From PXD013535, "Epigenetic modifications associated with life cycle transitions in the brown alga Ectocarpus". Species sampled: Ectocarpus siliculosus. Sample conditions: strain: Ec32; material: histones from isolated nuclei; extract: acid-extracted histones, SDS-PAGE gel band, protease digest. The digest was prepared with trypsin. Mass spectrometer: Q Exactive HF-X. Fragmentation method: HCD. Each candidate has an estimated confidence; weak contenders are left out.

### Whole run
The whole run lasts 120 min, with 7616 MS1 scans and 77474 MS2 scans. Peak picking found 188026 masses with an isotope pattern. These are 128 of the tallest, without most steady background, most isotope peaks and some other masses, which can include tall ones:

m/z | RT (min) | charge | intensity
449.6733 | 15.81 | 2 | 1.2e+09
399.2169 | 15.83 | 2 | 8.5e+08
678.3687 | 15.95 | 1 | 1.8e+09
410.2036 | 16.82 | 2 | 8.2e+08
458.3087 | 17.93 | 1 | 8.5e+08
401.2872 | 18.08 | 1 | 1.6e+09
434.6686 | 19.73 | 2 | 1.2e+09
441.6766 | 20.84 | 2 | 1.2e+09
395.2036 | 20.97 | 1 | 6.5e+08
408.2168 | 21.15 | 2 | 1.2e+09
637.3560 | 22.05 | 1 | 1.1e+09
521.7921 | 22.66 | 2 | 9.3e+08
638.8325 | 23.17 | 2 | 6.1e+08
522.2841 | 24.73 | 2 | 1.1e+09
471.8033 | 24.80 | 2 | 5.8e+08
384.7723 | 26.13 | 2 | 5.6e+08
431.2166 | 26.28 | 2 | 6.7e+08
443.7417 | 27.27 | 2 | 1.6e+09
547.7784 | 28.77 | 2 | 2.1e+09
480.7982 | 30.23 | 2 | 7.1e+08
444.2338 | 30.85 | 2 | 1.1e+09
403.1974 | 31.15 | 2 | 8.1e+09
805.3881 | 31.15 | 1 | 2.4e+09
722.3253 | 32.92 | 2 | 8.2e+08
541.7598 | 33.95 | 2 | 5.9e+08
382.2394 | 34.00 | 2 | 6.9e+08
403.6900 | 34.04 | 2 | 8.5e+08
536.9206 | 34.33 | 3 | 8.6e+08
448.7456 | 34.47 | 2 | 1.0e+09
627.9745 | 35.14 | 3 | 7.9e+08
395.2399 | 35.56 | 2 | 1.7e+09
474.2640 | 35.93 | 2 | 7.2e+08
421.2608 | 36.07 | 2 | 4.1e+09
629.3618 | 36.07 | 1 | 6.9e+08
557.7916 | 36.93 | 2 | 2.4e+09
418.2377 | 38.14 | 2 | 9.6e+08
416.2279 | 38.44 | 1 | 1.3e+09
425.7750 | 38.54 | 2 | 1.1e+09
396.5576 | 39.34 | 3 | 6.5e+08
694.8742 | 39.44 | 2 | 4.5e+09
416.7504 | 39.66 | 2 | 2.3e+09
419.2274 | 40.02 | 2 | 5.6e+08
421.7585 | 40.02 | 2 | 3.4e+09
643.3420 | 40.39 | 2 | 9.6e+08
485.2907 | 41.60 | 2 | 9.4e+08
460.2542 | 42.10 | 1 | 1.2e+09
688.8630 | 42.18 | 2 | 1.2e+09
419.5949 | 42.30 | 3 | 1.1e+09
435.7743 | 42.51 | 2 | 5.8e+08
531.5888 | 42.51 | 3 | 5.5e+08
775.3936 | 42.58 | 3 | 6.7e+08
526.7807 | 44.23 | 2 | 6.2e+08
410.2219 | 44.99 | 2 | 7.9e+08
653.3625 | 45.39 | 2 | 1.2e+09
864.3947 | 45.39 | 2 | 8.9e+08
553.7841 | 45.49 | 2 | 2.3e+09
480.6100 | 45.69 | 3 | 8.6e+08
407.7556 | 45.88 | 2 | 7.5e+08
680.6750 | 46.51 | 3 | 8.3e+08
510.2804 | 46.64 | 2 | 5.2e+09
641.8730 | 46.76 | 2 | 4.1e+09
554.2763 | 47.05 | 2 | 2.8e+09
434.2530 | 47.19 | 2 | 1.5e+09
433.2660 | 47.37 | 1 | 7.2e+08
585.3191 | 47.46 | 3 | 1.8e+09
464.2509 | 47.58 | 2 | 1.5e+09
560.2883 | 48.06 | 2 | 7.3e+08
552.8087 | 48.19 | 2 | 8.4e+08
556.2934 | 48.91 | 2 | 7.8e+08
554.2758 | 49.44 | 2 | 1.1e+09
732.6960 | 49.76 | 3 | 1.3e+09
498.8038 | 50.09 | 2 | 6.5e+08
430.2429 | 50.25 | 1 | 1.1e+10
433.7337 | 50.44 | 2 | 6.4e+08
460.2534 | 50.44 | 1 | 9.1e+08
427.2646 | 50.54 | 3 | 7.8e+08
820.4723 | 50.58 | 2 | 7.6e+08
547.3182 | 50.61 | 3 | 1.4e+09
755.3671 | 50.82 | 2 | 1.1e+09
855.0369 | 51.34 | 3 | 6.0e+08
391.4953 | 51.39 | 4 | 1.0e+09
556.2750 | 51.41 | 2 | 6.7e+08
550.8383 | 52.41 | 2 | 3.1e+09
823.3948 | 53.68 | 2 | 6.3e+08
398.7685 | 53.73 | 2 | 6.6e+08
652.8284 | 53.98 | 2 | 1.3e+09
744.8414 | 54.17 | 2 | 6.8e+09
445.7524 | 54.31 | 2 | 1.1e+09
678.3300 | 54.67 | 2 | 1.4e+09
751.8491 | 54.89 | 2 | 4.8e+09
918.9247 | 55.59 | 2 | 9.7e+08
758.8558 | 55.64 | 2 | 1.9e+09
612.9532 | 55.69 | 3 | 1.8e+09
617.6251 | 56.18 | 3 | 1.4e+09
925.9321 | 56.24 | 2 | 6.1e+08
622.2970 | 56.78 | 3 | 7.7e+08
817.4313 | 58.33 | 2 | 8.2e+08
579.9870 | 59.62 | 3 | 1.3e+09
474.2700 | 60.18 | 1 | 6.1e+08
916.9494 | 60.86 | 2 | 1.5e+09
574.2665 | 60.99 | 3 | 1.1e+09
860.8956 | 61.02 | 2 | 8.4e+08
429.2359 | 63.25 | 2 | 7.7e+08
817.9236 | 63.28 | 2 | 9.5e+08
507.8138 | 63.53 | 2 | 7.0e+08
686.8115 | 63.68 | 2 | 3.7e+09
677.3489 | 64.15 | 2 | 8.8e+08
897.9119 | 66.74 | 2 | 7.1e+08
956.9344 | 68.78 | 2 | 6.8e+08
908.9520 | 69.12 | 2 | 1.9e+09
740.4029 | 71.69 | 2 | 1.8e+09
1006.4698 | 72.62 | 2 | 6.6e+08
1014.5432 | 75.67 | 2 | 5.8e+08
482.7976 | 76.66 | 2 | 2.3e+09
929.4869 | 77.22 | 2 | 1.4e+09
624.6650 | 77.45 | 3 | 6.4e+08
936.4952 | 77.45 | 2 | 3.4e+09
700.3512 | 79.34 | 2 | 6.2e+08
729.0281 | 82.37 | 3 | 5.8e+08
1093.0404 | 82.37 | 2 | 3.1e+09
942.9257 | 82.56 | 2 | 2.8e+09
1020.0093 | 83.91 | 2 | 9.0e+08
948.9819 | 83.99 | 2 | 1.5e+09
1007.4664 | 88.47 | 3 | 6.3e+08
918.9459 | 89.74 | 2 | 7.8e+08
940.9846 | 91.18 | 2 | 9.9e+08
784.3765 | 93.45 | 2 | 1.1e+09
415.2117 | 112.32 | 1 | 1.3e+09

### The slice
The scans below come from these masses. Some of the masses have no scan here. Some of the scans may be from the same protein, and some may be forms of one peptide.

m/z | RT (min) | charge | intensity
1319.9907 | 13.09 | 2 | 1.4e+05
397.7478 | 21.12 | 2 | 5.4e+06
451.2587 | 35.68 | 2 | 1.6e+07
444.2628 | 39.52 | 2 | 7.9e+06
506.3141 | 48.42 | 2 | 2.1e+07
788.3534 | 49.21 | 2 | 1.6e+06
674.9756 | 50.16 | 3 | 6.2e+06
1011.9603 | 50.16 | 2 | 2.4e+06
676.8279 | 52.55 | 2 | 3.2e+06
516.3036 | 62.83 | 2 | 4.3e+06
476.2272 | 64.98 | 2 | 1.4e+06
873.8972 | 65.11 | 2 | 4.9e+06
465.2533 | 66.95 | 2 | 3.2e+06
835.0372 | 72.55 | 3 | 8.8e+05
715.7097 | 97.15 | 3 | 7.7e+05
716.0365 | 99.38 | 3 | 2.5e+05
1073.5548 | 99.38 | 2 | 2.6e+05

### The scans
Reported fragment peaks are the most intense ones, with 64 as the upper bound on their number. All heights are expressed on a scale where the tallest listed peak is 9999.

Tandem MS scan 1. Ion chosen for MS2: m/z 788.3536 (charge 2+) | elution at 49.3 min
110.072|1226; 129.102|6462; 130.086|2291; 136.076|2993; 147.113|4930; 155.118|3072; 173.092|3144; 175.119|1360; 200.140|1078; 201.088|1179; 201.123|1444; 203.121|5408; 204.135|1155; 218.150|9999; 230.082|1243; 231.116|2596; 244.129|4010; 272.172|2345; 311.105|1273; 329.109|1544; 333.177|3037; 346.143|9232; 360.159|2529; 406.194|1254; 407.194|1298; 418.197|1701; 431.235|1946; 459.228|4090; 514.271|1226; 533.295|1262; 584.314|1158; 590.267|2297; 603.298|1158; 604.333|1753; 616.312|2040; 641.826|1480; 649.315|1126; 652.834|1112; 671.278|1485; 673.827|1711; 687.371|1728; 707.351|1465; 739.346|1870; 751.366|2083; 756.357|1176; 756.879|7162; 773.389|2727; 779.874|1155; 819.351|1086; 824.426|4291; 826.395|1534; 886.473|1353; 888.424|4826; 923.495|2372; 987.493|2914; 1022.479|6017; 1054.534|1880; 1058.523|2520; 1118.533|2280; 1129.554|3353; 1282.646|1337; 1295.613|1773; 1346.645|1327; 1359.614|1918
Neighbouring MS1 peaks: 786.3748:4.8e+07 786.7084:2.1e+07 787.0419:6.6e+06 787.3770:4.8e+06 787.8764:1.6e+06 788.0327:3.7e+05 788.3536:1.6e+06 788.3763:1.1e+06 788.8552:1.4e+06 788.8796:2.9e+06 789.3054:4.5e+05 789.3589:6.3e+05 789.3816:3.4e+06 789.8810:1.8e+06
Putative peptide: TAAYM[Oxidation]PFEGSVSN[Deamidated]GK (confidence 0.95)
Protein: Uncharacterized protein (Esi_0135_0027, D7FJN0)
What each peak is: 129.102 -> y1-H2O, 1022.479 -> y10, 147.113 -> y1, 244.129 -> b3, 173.092 -> b2, 136.076 -> imm(Y), 130.086 -> y1-NH3, 407.194 -> b4, 406.194 -> y4, 756.357 -> precursor-CH4SO++, 204.135 -> y2, 649.315 -> y7

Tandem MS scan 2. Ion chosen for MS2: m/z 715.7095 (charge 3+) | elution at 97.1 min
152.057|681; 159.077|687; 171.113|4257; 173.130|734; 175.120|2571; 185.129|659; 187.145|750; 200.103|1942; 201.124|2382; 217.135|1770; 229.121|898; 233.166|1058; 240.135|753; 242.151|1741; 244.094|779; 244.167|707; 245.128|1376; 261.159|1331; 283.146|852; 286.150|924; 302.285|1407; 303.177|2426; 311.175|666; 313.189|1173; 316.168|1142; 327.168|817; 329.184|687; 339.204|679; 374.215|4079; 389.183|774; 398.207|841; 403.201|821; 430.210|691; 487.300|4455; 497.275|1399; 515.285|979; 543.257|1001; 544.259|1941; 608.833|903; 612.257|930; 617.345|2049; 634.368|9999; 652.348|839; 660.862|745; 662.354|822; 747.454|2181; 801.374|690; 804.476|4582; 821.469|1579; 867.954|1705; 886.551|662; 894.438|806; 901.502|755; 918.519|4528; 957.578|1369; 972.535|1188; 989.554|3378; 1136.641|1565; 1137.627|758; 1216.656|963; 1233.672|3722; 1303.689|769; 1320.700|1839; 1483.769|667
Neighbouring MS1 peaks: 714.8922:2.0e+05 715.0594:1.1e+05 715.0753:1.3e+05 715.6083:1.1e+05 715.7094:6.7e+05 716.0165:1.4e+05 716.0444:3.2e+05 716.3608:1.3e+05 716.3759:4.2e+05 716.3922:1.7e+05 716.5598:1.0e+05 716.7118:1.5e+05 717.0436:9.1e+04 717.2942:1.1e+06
Putative peptide: AVASSVFYSPFANGLFLAGAR (confidence 0.99)
Protein: Uncharacterized protein (Esi_0044_0107, D8LNF3)
What each peak is: 634.368 -> y6, 804.476 -> y8, 918.519 -> y9, 487.300 -> y5, 171.113 -> b2, 374.215 -> y4, 1233.672 -> y12, 989.554 -> y10, 175.120 -> y1, 303.177 -> y3, 747.454 -> y7, 617.345 -> y12++, 200.103 -> internal-AGA, 1320.700 -> y13, 217.135 -> internal-PF-CO, 242.151 -> b3, 1136.641 -> y11, 497.275 -> b6-H2O, 245.128 -> internal-PF, 261.159 -> internal-LF, 972.535 -> y10-NH3, 313.189 -> internal-LAGA, 316.168 -> internal-PFA, 233.166 -> internal-LF-CO, 515.285 -> b6, 1216.656 -> y12-NH3, 286.150 -> y3-NH3, 608.833 -> y12-NH3++, 398.207 -> b5-H2O, 652.348 -> y13-NH3++, 662.354 -> b7, 403.201 -> internal-SPFA, 894.438 -> b9-H2O, 1303.689 -> y13-NH3, 901.502 -> y9-NH3, 660.862 -> y13++, 430.210 -> internal-PFAN, 159.077 -> internal-AS, 329.184 -> b4, 1483.769 -> y14, 311.175 -> b4-H2O, 185.129 -> internal-LA

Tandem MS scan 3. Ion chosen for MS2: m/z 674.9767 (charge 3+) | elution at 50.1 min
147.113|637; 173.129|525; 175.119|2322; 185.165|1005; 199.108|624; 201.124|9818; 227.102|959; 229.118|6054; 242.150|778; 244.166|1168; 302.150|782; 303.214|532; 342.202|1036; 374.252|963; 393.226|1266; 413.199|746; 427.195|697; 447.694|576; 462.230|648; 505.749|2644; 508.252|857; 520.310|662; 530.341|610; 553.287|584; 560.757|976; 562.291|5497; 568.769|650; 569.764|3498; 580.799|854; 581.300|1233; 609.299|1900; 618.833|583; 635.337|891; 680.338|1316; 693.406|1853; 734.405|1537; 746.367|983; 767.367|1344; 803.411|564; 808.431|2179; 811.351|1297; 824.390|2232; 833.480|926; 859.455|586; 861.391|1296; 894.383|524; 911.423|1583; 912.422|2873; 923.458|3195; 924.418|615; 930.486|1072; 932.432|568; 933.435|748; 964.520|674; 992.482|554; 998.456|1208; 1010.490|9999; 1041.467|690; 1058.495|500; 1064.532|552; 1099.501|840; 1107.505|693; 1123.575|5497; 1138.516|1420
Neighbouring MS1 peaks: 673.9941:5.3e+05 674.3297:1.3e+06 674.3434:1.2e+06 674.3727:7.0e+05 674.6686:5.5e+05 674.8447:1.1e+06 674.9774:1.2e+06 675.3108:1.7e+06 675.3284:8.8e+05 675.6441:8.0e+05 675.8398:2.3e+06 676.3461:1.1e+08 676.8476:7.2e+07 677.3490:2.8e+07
Putative peptide: IPDEHNFATSSGSATDAFR (confidence 0.98)
Protein: Uncharacterized protein (Esi_0135_0027, D7FJN0)
What each peak is: 175.119 -> y1, 824.390 -> y8, 609.299 -> y5, 911.423 -> y9, 767.367 -> y7, 680.338 -> y6, 393.226 -> y3, 998.456 -> y10, 508.252 -> y4, 1099.501 -> y11, 427.195 -> b7++, 924.418 -> b8

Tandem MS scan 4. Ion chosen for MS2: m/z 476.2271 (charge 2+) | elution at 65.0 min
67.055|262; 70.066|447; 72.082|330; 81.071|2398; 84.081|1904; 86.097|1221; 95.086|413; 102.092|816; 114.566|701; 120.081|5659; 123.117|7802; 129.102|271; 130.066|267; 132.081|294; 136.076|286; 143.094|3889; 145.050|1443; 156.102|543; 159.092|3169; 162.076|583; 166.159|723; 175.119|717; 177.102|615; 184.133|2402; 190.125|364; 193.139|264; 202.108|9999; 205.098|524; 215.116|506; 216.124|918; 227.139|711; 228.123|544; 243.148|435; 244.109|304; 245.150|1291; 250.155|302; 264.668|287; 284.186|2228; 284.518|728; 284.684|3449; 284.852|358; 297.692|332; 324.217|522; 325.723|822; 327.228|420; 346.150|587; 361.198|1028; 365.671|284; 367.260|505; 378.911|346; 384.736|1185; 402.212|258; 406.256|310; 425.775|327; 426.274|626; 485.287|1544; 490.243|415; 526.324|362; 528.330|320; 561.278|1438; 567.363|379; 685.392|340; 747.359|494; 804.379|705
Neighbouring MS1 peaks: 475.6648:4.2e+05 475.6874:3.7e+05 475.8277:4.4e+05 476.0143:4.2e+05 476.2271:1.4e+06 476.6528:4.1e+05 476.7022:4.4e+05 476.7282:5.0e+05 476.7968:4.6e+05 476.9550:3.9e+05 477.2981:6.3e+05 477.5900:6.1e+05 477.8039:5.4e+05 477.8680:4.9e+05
Putative peptide: FGWAEWR (confidence 0.99)
Protein: Uncharacterized protein (Esi_0044_0107, D8LNF3)
What each peak is: 120.081 -> imm(F), 159.092 -> imm(W), 561.278 -> y4, 361.198 -> y2, 175.119 -> y1, 804.379 -> y6, 177.102 -> a2, 205.098 -> b2, 747.359 -> y5, 490.243 -> y3, 365.671 -> y5-NH3++

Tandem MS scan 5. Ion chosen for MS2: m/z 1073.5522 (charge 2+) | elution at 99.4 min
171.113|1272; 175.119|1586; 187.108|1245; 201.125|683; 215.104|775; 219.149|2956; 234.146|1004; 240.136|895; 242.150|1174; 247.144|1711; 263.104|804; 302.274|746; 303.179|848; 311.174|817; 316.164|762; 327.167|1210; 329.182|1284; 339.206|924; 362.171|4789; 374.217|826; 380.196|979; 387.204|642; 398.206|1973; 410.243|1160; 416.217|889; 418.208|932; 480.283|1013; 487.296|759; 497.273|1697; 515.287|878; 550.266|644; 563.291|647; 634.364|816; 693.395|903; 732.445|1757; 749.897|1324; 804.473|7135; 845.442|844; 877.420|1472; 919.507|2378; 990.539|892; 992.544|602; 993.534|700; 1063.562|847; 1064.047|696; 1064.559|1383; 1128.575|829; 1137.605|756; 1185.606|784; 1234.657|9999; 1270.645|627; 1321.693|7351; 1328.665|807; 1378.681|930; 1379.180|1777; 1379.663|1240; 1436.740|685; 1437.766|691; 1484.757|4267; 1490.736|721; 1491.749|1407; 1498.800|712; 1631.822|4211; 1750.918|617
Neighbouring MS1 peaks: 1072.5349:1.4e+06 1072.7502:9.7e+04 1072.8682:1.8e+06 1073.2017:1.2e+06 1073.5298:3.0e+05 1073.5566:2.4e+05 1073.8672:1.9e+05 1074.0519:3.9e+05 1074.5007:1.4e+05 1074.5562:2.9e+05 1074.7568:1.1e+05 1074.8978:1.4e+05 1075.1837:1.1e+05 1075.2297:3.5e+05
Relative to scan 2, the neutral mass is about 0.98 Da heavier. Recurring here: scan 2's b4, b6, y1, y3, y4, y5, y6 and y8. Moved by the same mass: scan 2's y9 to 919.507, y10 to 990.539, y11 to 1137.605, y12 to 1234.657, y13 to 1321.693.
Putative peptide: AVASSVFYSPFAN[Deamidated]GLFLAGAR (confidence 0.99)
Protein: Uncharacterized protein (Esi_0044_0107, D8LNF3)
What each peak is: 1234.657 -> y12, 1321.693 -> y13, 804.473 -> y8, 1484.757 -> y14, 1631.822 -> y15, 219.149 -> internal-VF-CO, 919.507 -> y9, 398.206 -> b5-H2O, 247.144 -> internal-VF, 497.273 -> b6-H2O, 175.119 -> y1, 1064.559 -> precursor-H2O++, 329.182 -> b4, 171.113 -> b2, 187.108 -> internal-SV, 242.150 -> b3, 990.539 -> y10, 416.217 -> b5, 515.287 -> b6, 303.179 -> y3, 374.217 -> y4, 311.174 -> b4-H2O, 634.364 -> y6, 316.164 -> internal-PFA, 487.296 -> y5, 1137.605 -> y11

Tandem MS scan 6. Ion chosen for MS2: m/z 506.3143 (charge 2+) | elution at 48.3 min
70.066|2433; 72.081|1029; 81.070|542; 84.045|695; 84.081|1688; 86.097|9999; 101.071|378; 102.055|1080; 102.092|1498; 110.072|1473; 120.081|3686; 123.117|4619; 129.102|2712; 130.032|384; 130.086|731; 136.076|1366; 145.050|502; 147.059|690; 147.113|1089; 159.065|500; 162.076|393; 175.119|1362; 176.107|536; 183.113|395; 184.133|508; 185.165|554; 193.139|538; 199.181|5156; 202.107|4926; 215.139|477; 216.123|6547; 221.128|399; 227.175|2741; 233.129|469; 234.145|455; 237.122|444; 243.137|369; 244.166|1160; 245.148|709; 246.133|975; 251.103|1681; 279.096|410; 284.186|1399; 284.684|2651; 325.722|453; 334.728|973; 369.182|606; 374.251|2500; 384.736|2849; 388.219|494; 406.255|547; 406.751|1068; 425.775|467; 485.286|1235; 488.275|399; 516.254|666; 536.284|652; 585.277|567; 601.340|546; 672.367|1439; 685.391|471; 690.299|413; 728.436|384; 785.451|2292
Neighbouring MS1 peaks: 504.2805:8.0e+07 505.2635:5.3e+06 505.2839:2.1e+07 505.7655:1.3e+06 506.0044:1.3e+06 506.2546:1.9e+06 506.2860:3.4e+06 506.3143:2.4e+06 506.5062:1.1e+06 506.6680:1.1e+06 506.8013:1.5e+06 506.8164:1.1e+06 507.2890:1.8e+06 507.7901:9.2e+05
Putative peptide: ILLANVGSPK (confidence 0.99)
Protein: Uncharacterized protein (Esi_0135_0027, D7FJN0)
What each peak is: 86.097 -> imm(L/I), 199.181 -> a2, 227.175 -> b2, 129.102 -> y1-H2O, 70.066 -> imm(P), 785.451 -> y8, 84.081 -> imm(K-NH3), 672.367 -> y7, 244.166 -> y2, 147.113 -> y1, 72.081 -> imm(V), 130.086 -> y1-NH3, 388.219 -> y4

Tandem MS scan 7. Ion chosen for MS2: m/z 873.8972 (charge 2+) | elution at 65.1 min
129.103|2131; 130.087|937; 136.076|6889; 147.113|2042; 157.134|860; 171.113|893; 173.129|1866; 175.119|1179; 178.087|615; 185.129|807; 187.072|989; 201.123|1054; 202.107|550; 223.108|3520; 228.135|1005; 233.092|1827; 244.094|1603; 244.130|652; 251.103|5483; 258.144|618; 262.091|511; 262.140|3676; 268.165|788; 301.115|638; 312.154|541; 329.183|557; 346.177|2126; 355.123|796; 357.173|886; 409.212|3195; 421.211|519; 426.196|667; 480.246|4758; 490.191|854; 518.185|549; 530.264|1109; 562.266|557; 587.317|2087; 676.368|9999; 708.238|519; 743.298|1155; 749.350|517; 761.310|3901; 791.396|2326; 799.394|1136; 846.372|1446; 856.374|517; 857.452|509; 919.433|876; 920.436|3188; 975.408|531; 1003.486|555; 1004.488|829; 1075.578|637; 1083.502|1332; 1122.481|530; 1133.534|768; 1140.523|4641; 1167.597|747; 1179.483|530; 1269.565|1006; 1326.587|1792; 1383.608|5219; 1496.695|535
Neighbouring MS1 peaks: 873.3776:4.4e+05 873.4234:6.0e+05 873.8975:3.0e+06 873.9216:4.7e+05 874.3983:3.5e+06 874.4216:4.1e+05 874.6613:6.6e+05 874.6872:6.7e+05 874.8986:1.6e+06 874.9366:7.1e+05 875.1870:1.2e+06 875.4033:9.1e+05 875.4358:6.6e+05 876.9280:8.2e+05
Putative peptide: YSIGGEGYEDPVAFDK (confidence 0.99)
Protein: Uncharacterized protein (Esi_0135_0027, D7FJN0)
What each peak is: 676.368 -> y6, 136.076 -> imm(Y), 251.103 -> b2, 1383.608 -> y13, 480.246 -> y4, 1140.523 -> y10, 262.140 -> y2, 223.108 -> a2, 409.212 -> y3, 920.436 -> y8, 791.396 -> y7, 129.103 -> y1-H2O, 346.177 -> b3-H2O, 147.113 -> y1, 173.129 -> internal-SI-CO, 233.092 -> b2-H2O, 1326.587 -> y12, 244.094 -> internal-GGE, 1083.502 -> y9, 530.264 -> internal-PVAFD, 201.123 -> internal-SI, 1269.565 -> y11, 228.135 -> internal-IGG, 187.072 -> internal-GE, 130.087 -> y1-NH3, 171.113 -> internal-IG, 268.165 -> internal-PVA, 244.130 -> y2-H2O, 301.115 -> internal-GGEG, 258.144 -> internal-SIG, 312.154 -> internal-DPV, 1496.695 -> y14, 421.211 -> b4

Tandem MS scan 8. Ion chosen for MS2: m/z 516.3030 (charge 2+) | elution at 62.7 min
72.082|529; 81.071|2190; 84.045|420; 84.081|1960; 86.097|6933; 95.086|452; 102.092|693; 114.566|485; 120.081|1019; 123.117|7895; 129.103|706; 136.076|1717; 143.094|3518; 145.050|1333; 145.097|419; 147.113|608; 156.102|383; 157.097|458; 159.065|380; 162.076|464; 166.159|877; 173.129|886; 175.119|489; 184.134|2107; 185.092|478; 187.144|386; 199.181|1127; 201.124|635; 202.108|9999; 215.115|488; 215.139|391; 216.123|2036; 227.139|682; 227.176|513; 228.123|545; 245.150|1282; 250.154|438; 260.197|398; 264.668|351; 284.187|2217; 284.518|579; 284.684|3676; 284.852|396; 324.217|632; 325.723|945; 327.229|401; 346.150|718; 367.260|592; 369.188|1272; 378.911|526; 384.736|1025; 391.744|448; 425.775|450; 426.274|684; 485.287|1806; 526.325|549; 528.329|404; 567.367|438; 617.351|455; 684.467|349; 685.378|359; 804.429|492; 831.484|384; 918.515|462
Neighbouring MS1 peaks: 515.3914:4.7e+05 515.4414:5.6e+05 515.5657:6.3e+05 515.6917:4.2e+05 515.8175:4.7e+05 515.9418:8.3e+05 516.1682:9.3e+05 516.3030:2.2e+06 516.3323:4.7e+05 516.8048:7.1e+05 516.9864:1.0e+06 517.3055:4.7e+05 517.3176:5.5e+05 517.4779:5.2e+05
Putative peptide: ISTLIDELK (confidence 0.70); else LSIETEVIK (confidence 0.15)
Another sequence also explains some of the peaks.
Protein: Large ribosomal subunit protein bL12c (rpl12, D1J716), if the peptide is right
What each peak is under the best match: 86.097 -> imm(L/I), 84.081 -> imm(K-NH3), 173.129 -> a2, 129.103 -> y1-H2O, 201.124 -> b2, 147.113 -> y1, 918.515 -> y8, 617.351 -> y5, 84.045 -> imm(E-H2O), 260.197 -> y2, 831.484 -> y7

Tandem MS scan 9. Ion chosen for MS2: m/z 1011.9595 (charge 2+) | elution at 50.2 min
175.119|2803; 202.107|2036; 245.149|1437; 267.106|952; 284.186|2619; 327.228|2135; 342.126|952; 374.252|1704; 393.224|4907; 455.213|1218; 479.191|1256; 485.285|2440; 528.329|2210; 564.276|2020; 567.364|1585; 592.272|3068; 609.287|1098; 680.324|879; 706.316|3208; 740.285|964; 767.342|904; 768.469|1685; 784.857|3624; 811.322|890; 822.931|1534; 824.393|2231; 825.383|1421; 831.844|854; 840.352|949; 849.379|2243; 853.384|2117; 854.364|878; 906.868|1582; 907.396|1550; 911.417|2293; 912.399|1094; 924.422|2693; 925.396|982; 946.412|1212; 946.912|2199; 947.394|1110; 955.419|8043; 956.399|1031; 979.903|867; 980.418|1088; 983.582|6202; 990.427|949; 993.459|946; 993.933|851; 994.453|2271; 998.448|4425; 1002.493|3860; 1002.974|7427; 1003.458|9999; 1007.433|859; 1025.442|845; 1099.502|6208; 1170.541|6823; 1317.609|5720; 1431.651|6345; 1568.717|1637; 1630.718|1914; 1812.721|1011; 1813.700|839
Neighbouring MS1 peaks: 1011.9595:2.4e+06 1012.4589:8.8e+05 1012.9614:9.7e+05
Same neutral mass as scan 3, at another charge and at about the same time. Recurring here: scan 3's b8, y1, y3, y8, y9, y10 and y11.
Putative peptide: IPDEHNFATSSGSATDAFR (confidence 0.99)
Protein: Uncharacterized protein (Esi_0135_0027, D7FJN0)
What each peak is: 955.419 -> y18++, 1170.541 -> y12, 1431.651 -> y14, 1099.502 -> y11, 1317.609 -> y13, 393.224 -> y3, 998.448 -> y10, 784.857 -> y15++, 706.316 -> b6, 592.272 -> b5, 175.119 -> y1, 924.422 -> b8, 911.417 -> y9, 849.379 -> y16++, 824.393 -> y8, 946.912 -> y18-NH3++, 853.384 -> b7, 564.276 -> a5, 1568.717 -> y15, 907.396 -> b8-NH3, 825.383 -> a7, 479.191 -> internal-PDEH, 455.213 -> b4, 946.412 -> y18-H2O++

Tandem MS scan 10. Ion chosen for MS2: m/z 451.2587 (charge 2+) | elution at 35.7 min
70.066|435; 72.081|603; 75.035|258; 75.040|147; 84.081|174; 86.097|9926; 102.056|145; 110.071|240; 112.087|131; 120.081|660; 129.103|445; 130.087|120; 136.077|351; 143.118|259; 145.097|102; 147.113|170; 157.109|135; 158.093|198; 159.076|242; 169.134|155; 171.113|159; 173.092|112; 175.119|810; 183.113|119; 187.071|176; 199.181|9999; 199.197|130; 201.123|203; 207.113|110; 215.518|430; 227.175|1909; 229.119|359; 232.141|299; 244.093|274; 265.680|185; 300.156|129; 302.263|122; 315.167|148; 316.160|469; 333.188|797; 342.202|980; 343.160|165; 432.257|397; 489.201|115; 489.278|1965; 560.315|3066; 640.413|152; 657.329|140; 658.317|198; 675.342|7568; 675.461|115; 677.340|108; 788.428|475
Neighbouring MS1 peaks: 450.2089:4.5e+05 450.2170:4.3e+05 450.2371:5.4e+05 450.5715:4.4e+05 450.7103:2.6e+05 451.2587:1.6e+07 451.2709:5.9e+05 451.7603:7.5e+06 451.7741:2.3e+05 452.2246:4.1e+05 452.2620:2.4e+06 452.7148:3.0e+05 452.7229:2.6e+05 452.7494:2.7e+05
Putative peptide: LIDAGVTGR (confidence 0.99)
Protein: Uncharacterized protein (Esi_0135_0027, D7FJN0)
What each peak is: 199.181 -> a2, 86.097 -> imm(L/I), 675.342 -> y7, 560.315 -> y6, 489.278 -> y5, 227.175 -> b2, 342.202 -> b3, 175.119 -> y1, 333.188 -> y3, 72.081 -> imm(V), 788.428 -> y8, 316.160 -> y3-NH3, 432.257 -> y4, 229.119 -> internal-ID, 232.141 -> y2, 244.093 -> internal-DAG, 159.076 -> internal-TG, 201.123 -> internal-VT, 158.093 -> y1-NH3, 658.317 -> y7-NH3, 187.071 -> internal-DA, 343.160 -> internal-DAGV, 315.167 -> internal-GVTG, 657.329 -> y7-H2O, 157.109 -> y1-H2O, 112.087 -> imm(R-NH3), 300.156 -> internal-IDA, 183.113 -> internal-VT-H2O

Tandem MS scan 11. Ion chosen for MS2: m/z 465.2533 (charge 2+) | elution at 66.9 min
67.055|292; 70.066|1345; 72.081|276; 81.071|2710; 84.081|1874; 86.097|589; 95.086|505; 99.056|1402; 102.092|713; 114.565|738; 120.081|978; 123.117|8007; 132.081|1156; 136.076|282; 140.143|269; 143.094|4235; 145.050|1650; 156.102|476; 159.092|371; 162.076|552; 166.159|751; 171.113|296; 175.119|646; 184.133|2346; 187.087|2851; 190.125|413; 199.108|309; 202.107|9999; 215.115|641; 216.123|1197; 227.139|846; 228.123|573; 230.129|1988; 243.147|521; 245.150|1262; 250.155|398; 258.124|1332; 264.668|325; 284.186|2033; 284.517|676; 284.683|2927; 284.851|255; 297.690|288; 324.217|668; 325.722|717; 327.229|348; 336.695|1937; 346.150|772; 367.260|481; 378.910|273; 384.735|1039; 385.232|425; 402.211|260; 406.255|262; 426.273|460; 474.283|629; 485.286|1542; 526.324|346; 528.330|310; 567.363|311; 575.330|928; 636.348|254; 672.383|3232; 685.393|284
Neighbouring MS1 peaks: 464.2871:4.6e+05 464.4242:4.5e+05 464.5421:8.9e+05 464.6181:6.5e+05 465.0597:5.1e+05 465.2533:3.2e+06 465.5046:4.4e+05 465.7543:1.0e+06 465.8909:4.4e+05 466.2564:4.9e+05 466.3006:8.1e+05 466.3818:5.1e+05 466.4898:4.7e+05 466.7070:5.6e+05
Putative peptide: AWPTWLR (confidence 0.95)
Protein: Uncharacterized protein (Esi_0135_0027, D7FJN0)
What each peak is: 672.383 -> y5, 230.129 -> a2, 336.695 -> y5++, 70.066 -> imm(P), 258.124 -> b2, 575.330 -> y4, 175.119 -> y1, 474.283 -> y3, 86.097 -> imm(L/I), 159.092 -> imm(W)

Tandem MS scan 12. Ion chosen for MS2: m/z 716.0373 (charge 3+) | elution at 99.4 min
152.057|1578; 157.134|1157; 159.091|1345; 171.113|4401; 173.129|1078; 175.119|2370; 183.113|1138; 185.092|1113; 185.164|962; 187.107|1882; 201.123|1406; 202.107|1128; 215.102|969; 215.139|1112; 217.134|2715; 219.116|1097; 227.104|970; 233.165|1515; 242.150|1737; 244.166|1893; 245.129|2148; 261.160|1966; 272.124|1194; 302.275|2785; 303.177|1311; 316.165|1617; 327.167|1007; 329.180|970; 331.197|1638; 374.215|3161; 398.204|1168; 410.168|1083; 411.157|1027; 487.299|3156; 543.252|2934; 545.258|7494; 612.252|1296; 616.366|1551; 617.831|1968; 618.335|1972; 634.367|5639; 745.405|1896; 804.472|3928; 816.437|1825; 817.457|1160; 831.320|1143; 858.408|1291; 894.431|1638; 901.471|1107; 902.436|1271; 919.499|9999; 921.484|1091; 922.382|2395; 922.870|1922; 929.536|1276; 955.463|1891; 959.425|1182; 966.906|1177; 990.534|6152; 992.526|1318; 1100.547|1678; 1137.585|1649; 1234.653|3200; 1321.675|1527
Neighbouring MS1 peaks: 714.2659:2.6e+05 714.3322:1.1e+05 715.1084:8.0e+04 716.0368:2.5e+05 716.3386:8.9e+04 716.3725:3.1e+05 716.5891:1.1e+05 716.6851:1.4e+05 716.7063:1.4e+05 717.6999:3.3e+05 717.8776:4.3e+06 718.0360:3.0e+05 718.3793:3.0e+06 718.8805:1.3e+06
The same neutral mass as scan 5, at another charge and at about the same time. Recurring here: that scan's y4, y5, y6, y8, y9, y10, y12 and y13.
Putative peptide: AVASSVFYSPFAN[Deamidated]GLFLAGAR (confidence 0.99)
Protein: Uncharacterized protein (Esi_0044_0107, D8LNF3)
What each peak is: 919.499 -> y9, 990.534 -> y10, 634.367 -> y6, 171.113 -> b2, 804.472 -> y8, 1234.653 -> y12, 374.215 -> y4, 487.299 -> y5, 217.134 -> internal-PF-CO, 175.119 -> y1, 245.129 -> internal-PF, 618.335 -> y12++ isotope, 617.831 -> y12++, 261.160 -> internal-LF, 187.107 -> internal-SV, 242.150 -> b3, 894.431 -> b9-H2O, 316.165 -> internal-PFA, 1321.675 -> y13, 233.165 -> internal-LF-CO, 303.177 -> y3, 398.204 -> b5-H2O, 185.092 -> internal-SP, 329.180 -> b4

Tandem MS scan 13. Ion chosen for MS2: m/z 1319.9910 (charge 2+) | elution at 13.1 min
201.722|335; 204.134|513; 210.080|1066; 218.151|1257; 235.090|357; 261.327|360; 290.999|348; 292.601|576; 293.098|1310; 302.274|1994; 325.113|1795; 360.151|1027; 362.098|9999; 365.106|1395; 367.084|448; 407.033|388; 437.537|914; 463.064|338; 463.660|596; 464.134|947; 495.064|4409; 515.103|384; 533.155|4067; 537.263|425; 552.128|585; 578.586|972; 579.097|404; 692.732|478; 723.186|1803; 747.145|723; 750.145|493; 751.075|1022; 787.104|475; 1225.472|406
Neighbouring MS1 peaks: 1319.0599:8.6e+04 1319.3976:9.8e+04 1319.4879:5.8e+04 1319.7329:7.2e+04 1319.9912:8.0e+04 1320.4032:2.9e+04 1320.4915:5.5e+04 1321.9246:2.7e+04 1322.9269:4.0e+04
Putative peptide: no peptide assigned

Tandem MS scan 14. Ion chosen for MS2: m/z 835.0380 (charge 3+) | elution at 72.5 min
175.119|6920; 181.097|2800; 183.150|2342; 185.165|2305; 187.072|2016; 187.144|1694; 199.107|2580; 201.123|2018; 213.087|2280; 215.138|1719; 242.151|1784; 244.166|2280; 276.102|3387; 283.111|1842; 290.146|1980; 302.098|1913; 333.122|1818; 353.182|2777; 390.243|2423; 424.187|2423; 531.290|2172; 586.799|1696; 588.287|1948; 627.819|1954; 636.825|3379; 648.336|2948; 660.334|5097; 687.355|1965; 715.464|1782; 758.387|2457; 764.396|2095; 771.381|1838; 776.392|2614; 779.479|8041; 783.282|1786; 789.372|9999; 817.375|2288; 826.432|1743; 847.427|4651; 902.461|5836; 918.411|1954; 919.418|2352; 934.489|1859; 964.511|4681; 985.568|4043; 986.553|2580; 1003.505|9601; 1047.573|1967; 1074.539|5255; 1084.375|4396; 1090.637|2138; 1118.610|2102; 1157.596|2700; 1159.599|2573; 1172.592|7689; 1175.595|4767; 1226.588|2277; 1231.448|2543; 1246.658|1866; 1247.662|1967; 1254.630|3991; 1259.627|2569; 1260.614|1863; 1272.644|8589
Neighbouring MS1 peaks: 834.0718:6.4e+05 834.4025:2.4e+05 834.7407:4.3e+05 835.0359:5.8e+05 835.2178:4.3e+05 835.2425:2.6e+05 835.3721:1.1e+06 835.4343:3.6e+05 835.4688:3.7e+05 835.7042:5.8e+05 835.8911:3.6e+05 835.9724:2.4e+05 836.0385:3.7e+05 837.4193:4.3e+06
Putative peptide: C[Propionamide]TGYTGEGEDFPTATLEEQIDR (confidence 0.70)
Protein: Uncharacterized protein (Esi_0135_0027, D7FJN0), if the peptide is right
What each peak is: 789.372 -> y6, 1003.505 -> y8, 1272.644 -> y11, 175.119 -> y1, 902.461 -> y7, 1074.539 -> y9, 660.334 -> y5, 1175.595 -> y10, 1084.375 -> b10, 1254.630 -> y11-H2O, 276.102 -> b2, 636.825 -> y11++, 181.097 -> internal-PT-H2O, 1157.596 -> y10-H2O, 199.107 -> internal-PT, 1231.448 -> b11, 531.290 -> y4, 187.072 -> internal-GE, 290.146 -> y2, 627.819 -> y11-H2O++, 302.098 -> internal-GED, 333.122 -> b3, 242.151 -> internal-QI, 215.138 -> internal-TL, 187.144 -> internal-TL-CO

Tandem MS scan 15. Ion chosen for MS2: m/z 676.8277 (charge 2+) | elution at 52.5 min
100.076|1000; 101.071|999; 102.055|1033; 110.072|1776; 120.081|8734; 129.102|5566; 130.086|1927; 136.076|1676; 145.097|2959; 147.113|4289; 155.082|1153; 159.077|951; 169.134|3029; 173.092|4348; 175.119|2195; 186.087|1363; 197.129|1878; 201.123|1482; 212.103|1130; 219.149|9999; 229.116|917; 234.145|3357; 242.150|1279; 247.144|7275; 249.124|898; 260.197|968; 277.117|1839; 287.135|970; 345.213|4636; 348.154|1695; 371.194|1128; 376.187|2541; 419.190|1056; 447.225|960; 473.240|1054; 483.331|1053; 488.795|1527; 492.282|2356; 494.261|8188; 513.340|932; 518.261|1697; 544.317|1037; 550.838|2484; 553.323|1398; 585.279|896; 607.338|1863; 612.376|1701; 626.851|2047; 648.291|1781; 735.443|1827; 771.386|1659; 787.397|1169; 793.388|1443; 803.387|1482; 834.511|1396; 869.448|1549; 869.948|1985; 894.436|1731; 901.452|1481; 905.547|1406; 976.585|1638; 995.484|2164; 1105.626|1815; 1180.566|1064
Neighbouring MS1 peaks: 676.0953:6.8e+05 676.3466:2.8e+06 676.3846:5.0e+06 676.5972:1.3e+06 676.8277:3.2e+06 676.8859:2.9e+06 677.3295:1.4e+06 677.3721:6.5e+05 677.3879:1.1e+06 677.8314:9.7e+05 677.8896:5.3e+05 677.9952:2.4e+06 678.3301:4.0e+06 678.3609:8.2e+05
Putative peptide: ATGQTTWDFPTK (confidence 0.99)
Protein: WW domain-containing protein (Esi_0000_0385, D8LBD0)
What each peak is: 120.081 -> imm(F), 129.102 -> y1-H2O, 345.213 -> y3, 173.092 -> b2, 147.113 -> y1, 145.097 -> a2, 492.282 -> y4, 995.484 -> y8, 130.086 -> y1-NH3, 894.436 -> y7, 793.388 -> y6, 155.082 -> b2-H2O, 212.103 -> b3-H2O, 1180.566 -> y10, 101.071 -> imm(Q), 287.135 -> internal-TGQ
Probable second peptide in the scan: VFEAAVKIPYSK, 2+, precursor 676.38. Ions: 234.145 -> y2, 247.144 -> b2, 376.187 -> b3, 447.225 -> b4, 494.261 -> y4, 518.261 -> b5, 735.443 -> y6, 834.511 -> y7, 905.547 -> y8, 976.585 -> y9, 1105.626 -> y10

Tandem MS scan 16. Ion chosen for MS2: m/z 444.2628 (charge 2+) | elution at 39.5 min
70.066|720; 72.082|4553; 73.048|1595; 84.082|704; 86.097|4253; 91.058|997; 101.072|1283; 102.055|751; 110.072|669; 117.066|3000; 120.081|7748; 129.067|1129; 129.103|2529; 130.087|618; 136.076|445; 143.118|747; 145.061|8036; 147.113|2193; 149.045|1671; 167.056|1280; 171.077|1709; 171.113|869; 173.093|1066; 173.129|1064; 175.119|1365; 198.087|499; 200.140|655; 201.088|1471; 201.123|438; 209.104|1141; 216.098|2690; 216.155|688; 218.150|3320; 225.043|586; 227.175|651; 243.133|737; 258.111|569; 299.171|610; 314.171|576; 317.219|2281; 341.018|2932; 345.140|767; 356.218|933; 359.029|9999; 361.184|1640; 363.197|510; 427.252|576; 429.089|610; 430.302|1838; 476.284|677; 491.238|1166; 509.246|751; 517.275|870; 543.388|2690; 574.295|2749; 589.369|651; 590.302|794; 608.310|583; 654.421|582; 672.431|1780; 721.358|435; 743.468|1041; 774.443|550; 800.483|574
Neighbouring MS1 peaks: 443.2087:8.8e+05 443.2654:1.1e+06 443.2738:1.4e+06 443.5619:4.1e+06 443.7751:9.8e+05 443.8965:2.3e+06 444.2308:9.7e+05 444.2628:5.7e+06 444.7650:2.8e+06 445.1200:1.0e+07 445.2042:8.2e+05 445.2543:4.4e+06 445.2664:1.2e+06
Putative peptide: SGAELLVAK (confidence 0.99)
Protein: Uncharacterized protein (Esi_0135_0027, D7FJN0)
What each peak is: 145.061 -> b2, 72.082 -> imm(V), 86.097 -> imm(L/I), 218.150 -> y2, 117.066 -> a2, 216.098 -> b3, 543.388 -> y5, 129.103 -> y1-H2O, 317.219 -> y3, 147.113 -> y1, 430.302 -> y4, 672.431 -> y6, 743.468 -> y7, 356.218 -> internal-ELL, 345.140 -> b4, 102.055 -> imm(E), 84.082 -> imm(K-NH3), 200.140 -> y2-H2O, 130.087 -> y1-NH3, 654.421 -> y6-H2O, 314.171 -> internal-AEL, 800.483 -> y8, 258.111 -> internal-GAE, 198.087 -> b3-H2O, 201.123 -> y2-NH3
Probable second peptide in the scan: AHGGVSVFGGVGER, 3+, precursor 443.56. Ions: 175.119 -> y1, 209.104 -> b2, 361.184 -> y3, 509.246 -> b6, 517.275 -> y5, 574.295 -> y6

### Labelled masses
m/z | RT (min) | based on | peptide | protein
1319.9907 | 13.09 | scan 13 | no label | -
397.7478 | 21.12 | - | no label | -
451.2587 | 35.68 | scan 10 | LIDAGVTGR | Uncharacterized protein (D7FJN0)
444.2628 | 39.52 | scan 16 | SGAELLVAK | Uncharacterized protein (D7FJN0)
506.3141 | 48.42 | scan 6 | ILLANVGSPK | Uncharacterized protein (D7FJN0)
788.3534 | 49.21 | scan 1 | TAAYM[Oxidation]PFEGSVSN[Deamidated]GK | Uncharacterized protein (D7FJN0)
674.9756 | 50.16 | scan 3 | IPDEHNFATSSGSATDAFR | Uncharacterized protein (D7FJN0)
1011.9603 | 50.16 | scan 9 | IPDEHNFATSSGSATDAFR | Uncharacterized protein (D7FJN0)
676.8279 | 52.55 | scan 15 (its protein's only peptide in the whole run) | ATGQTTWDFPTK | WW domain-containing protein (D8LBD0) (rests on one peptide)
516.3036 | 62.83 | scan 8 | ISTLIDELK (uncertain) | rpl12, if the peptide is right
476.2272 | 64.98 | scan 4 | FGWAEWR | Uncharacterized protein (D8LNF3)
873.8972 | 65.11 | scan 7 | YSIGGEGYEDPVAFDK | Uncharacterized protein (D7FJN0)
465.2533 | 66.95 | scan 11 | AWPTWLR | Uncharacterized protein (D7FJN0)
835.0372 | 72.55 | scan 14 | C[Propionamide]TGYTGEGEDFPTATLEEQIDR (uncertain) | Uncharacterized protein (D7FJN0), if the peptide is right
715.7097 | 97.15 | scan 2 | AVASSVFYSPFANGLFLAGAR | Uncharacterized protein (D8LNF3)
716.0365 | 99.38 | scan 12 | AVASSVFYSPFAN[Deamidated]GLFLAGAR | Uncharacterized protein (D8LNF3)
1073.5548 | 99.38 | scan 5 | AVASSVFYSPFAN[Deamidated]GLFLAGAR | Uncharacterized protein (D8LNF3)

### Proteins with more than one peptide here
- Scans 1, 3, 6, 7, 9, 10, 11 and 16: 7 peptides of Uncharacterized protein (Esi_0135_0027, D7FJN0). These scans cover residues 90-130, 196-211, 252-270 and 293-301 of its 444 residues. Scan 14 may belong here too.
- Scans 2, 4, 5 and 12: 2 peptides of Uncharacterized protein (Esi_0044_0107, D8LNF3). These scans cover residues 10-30 and 40-46 of its 137 residues.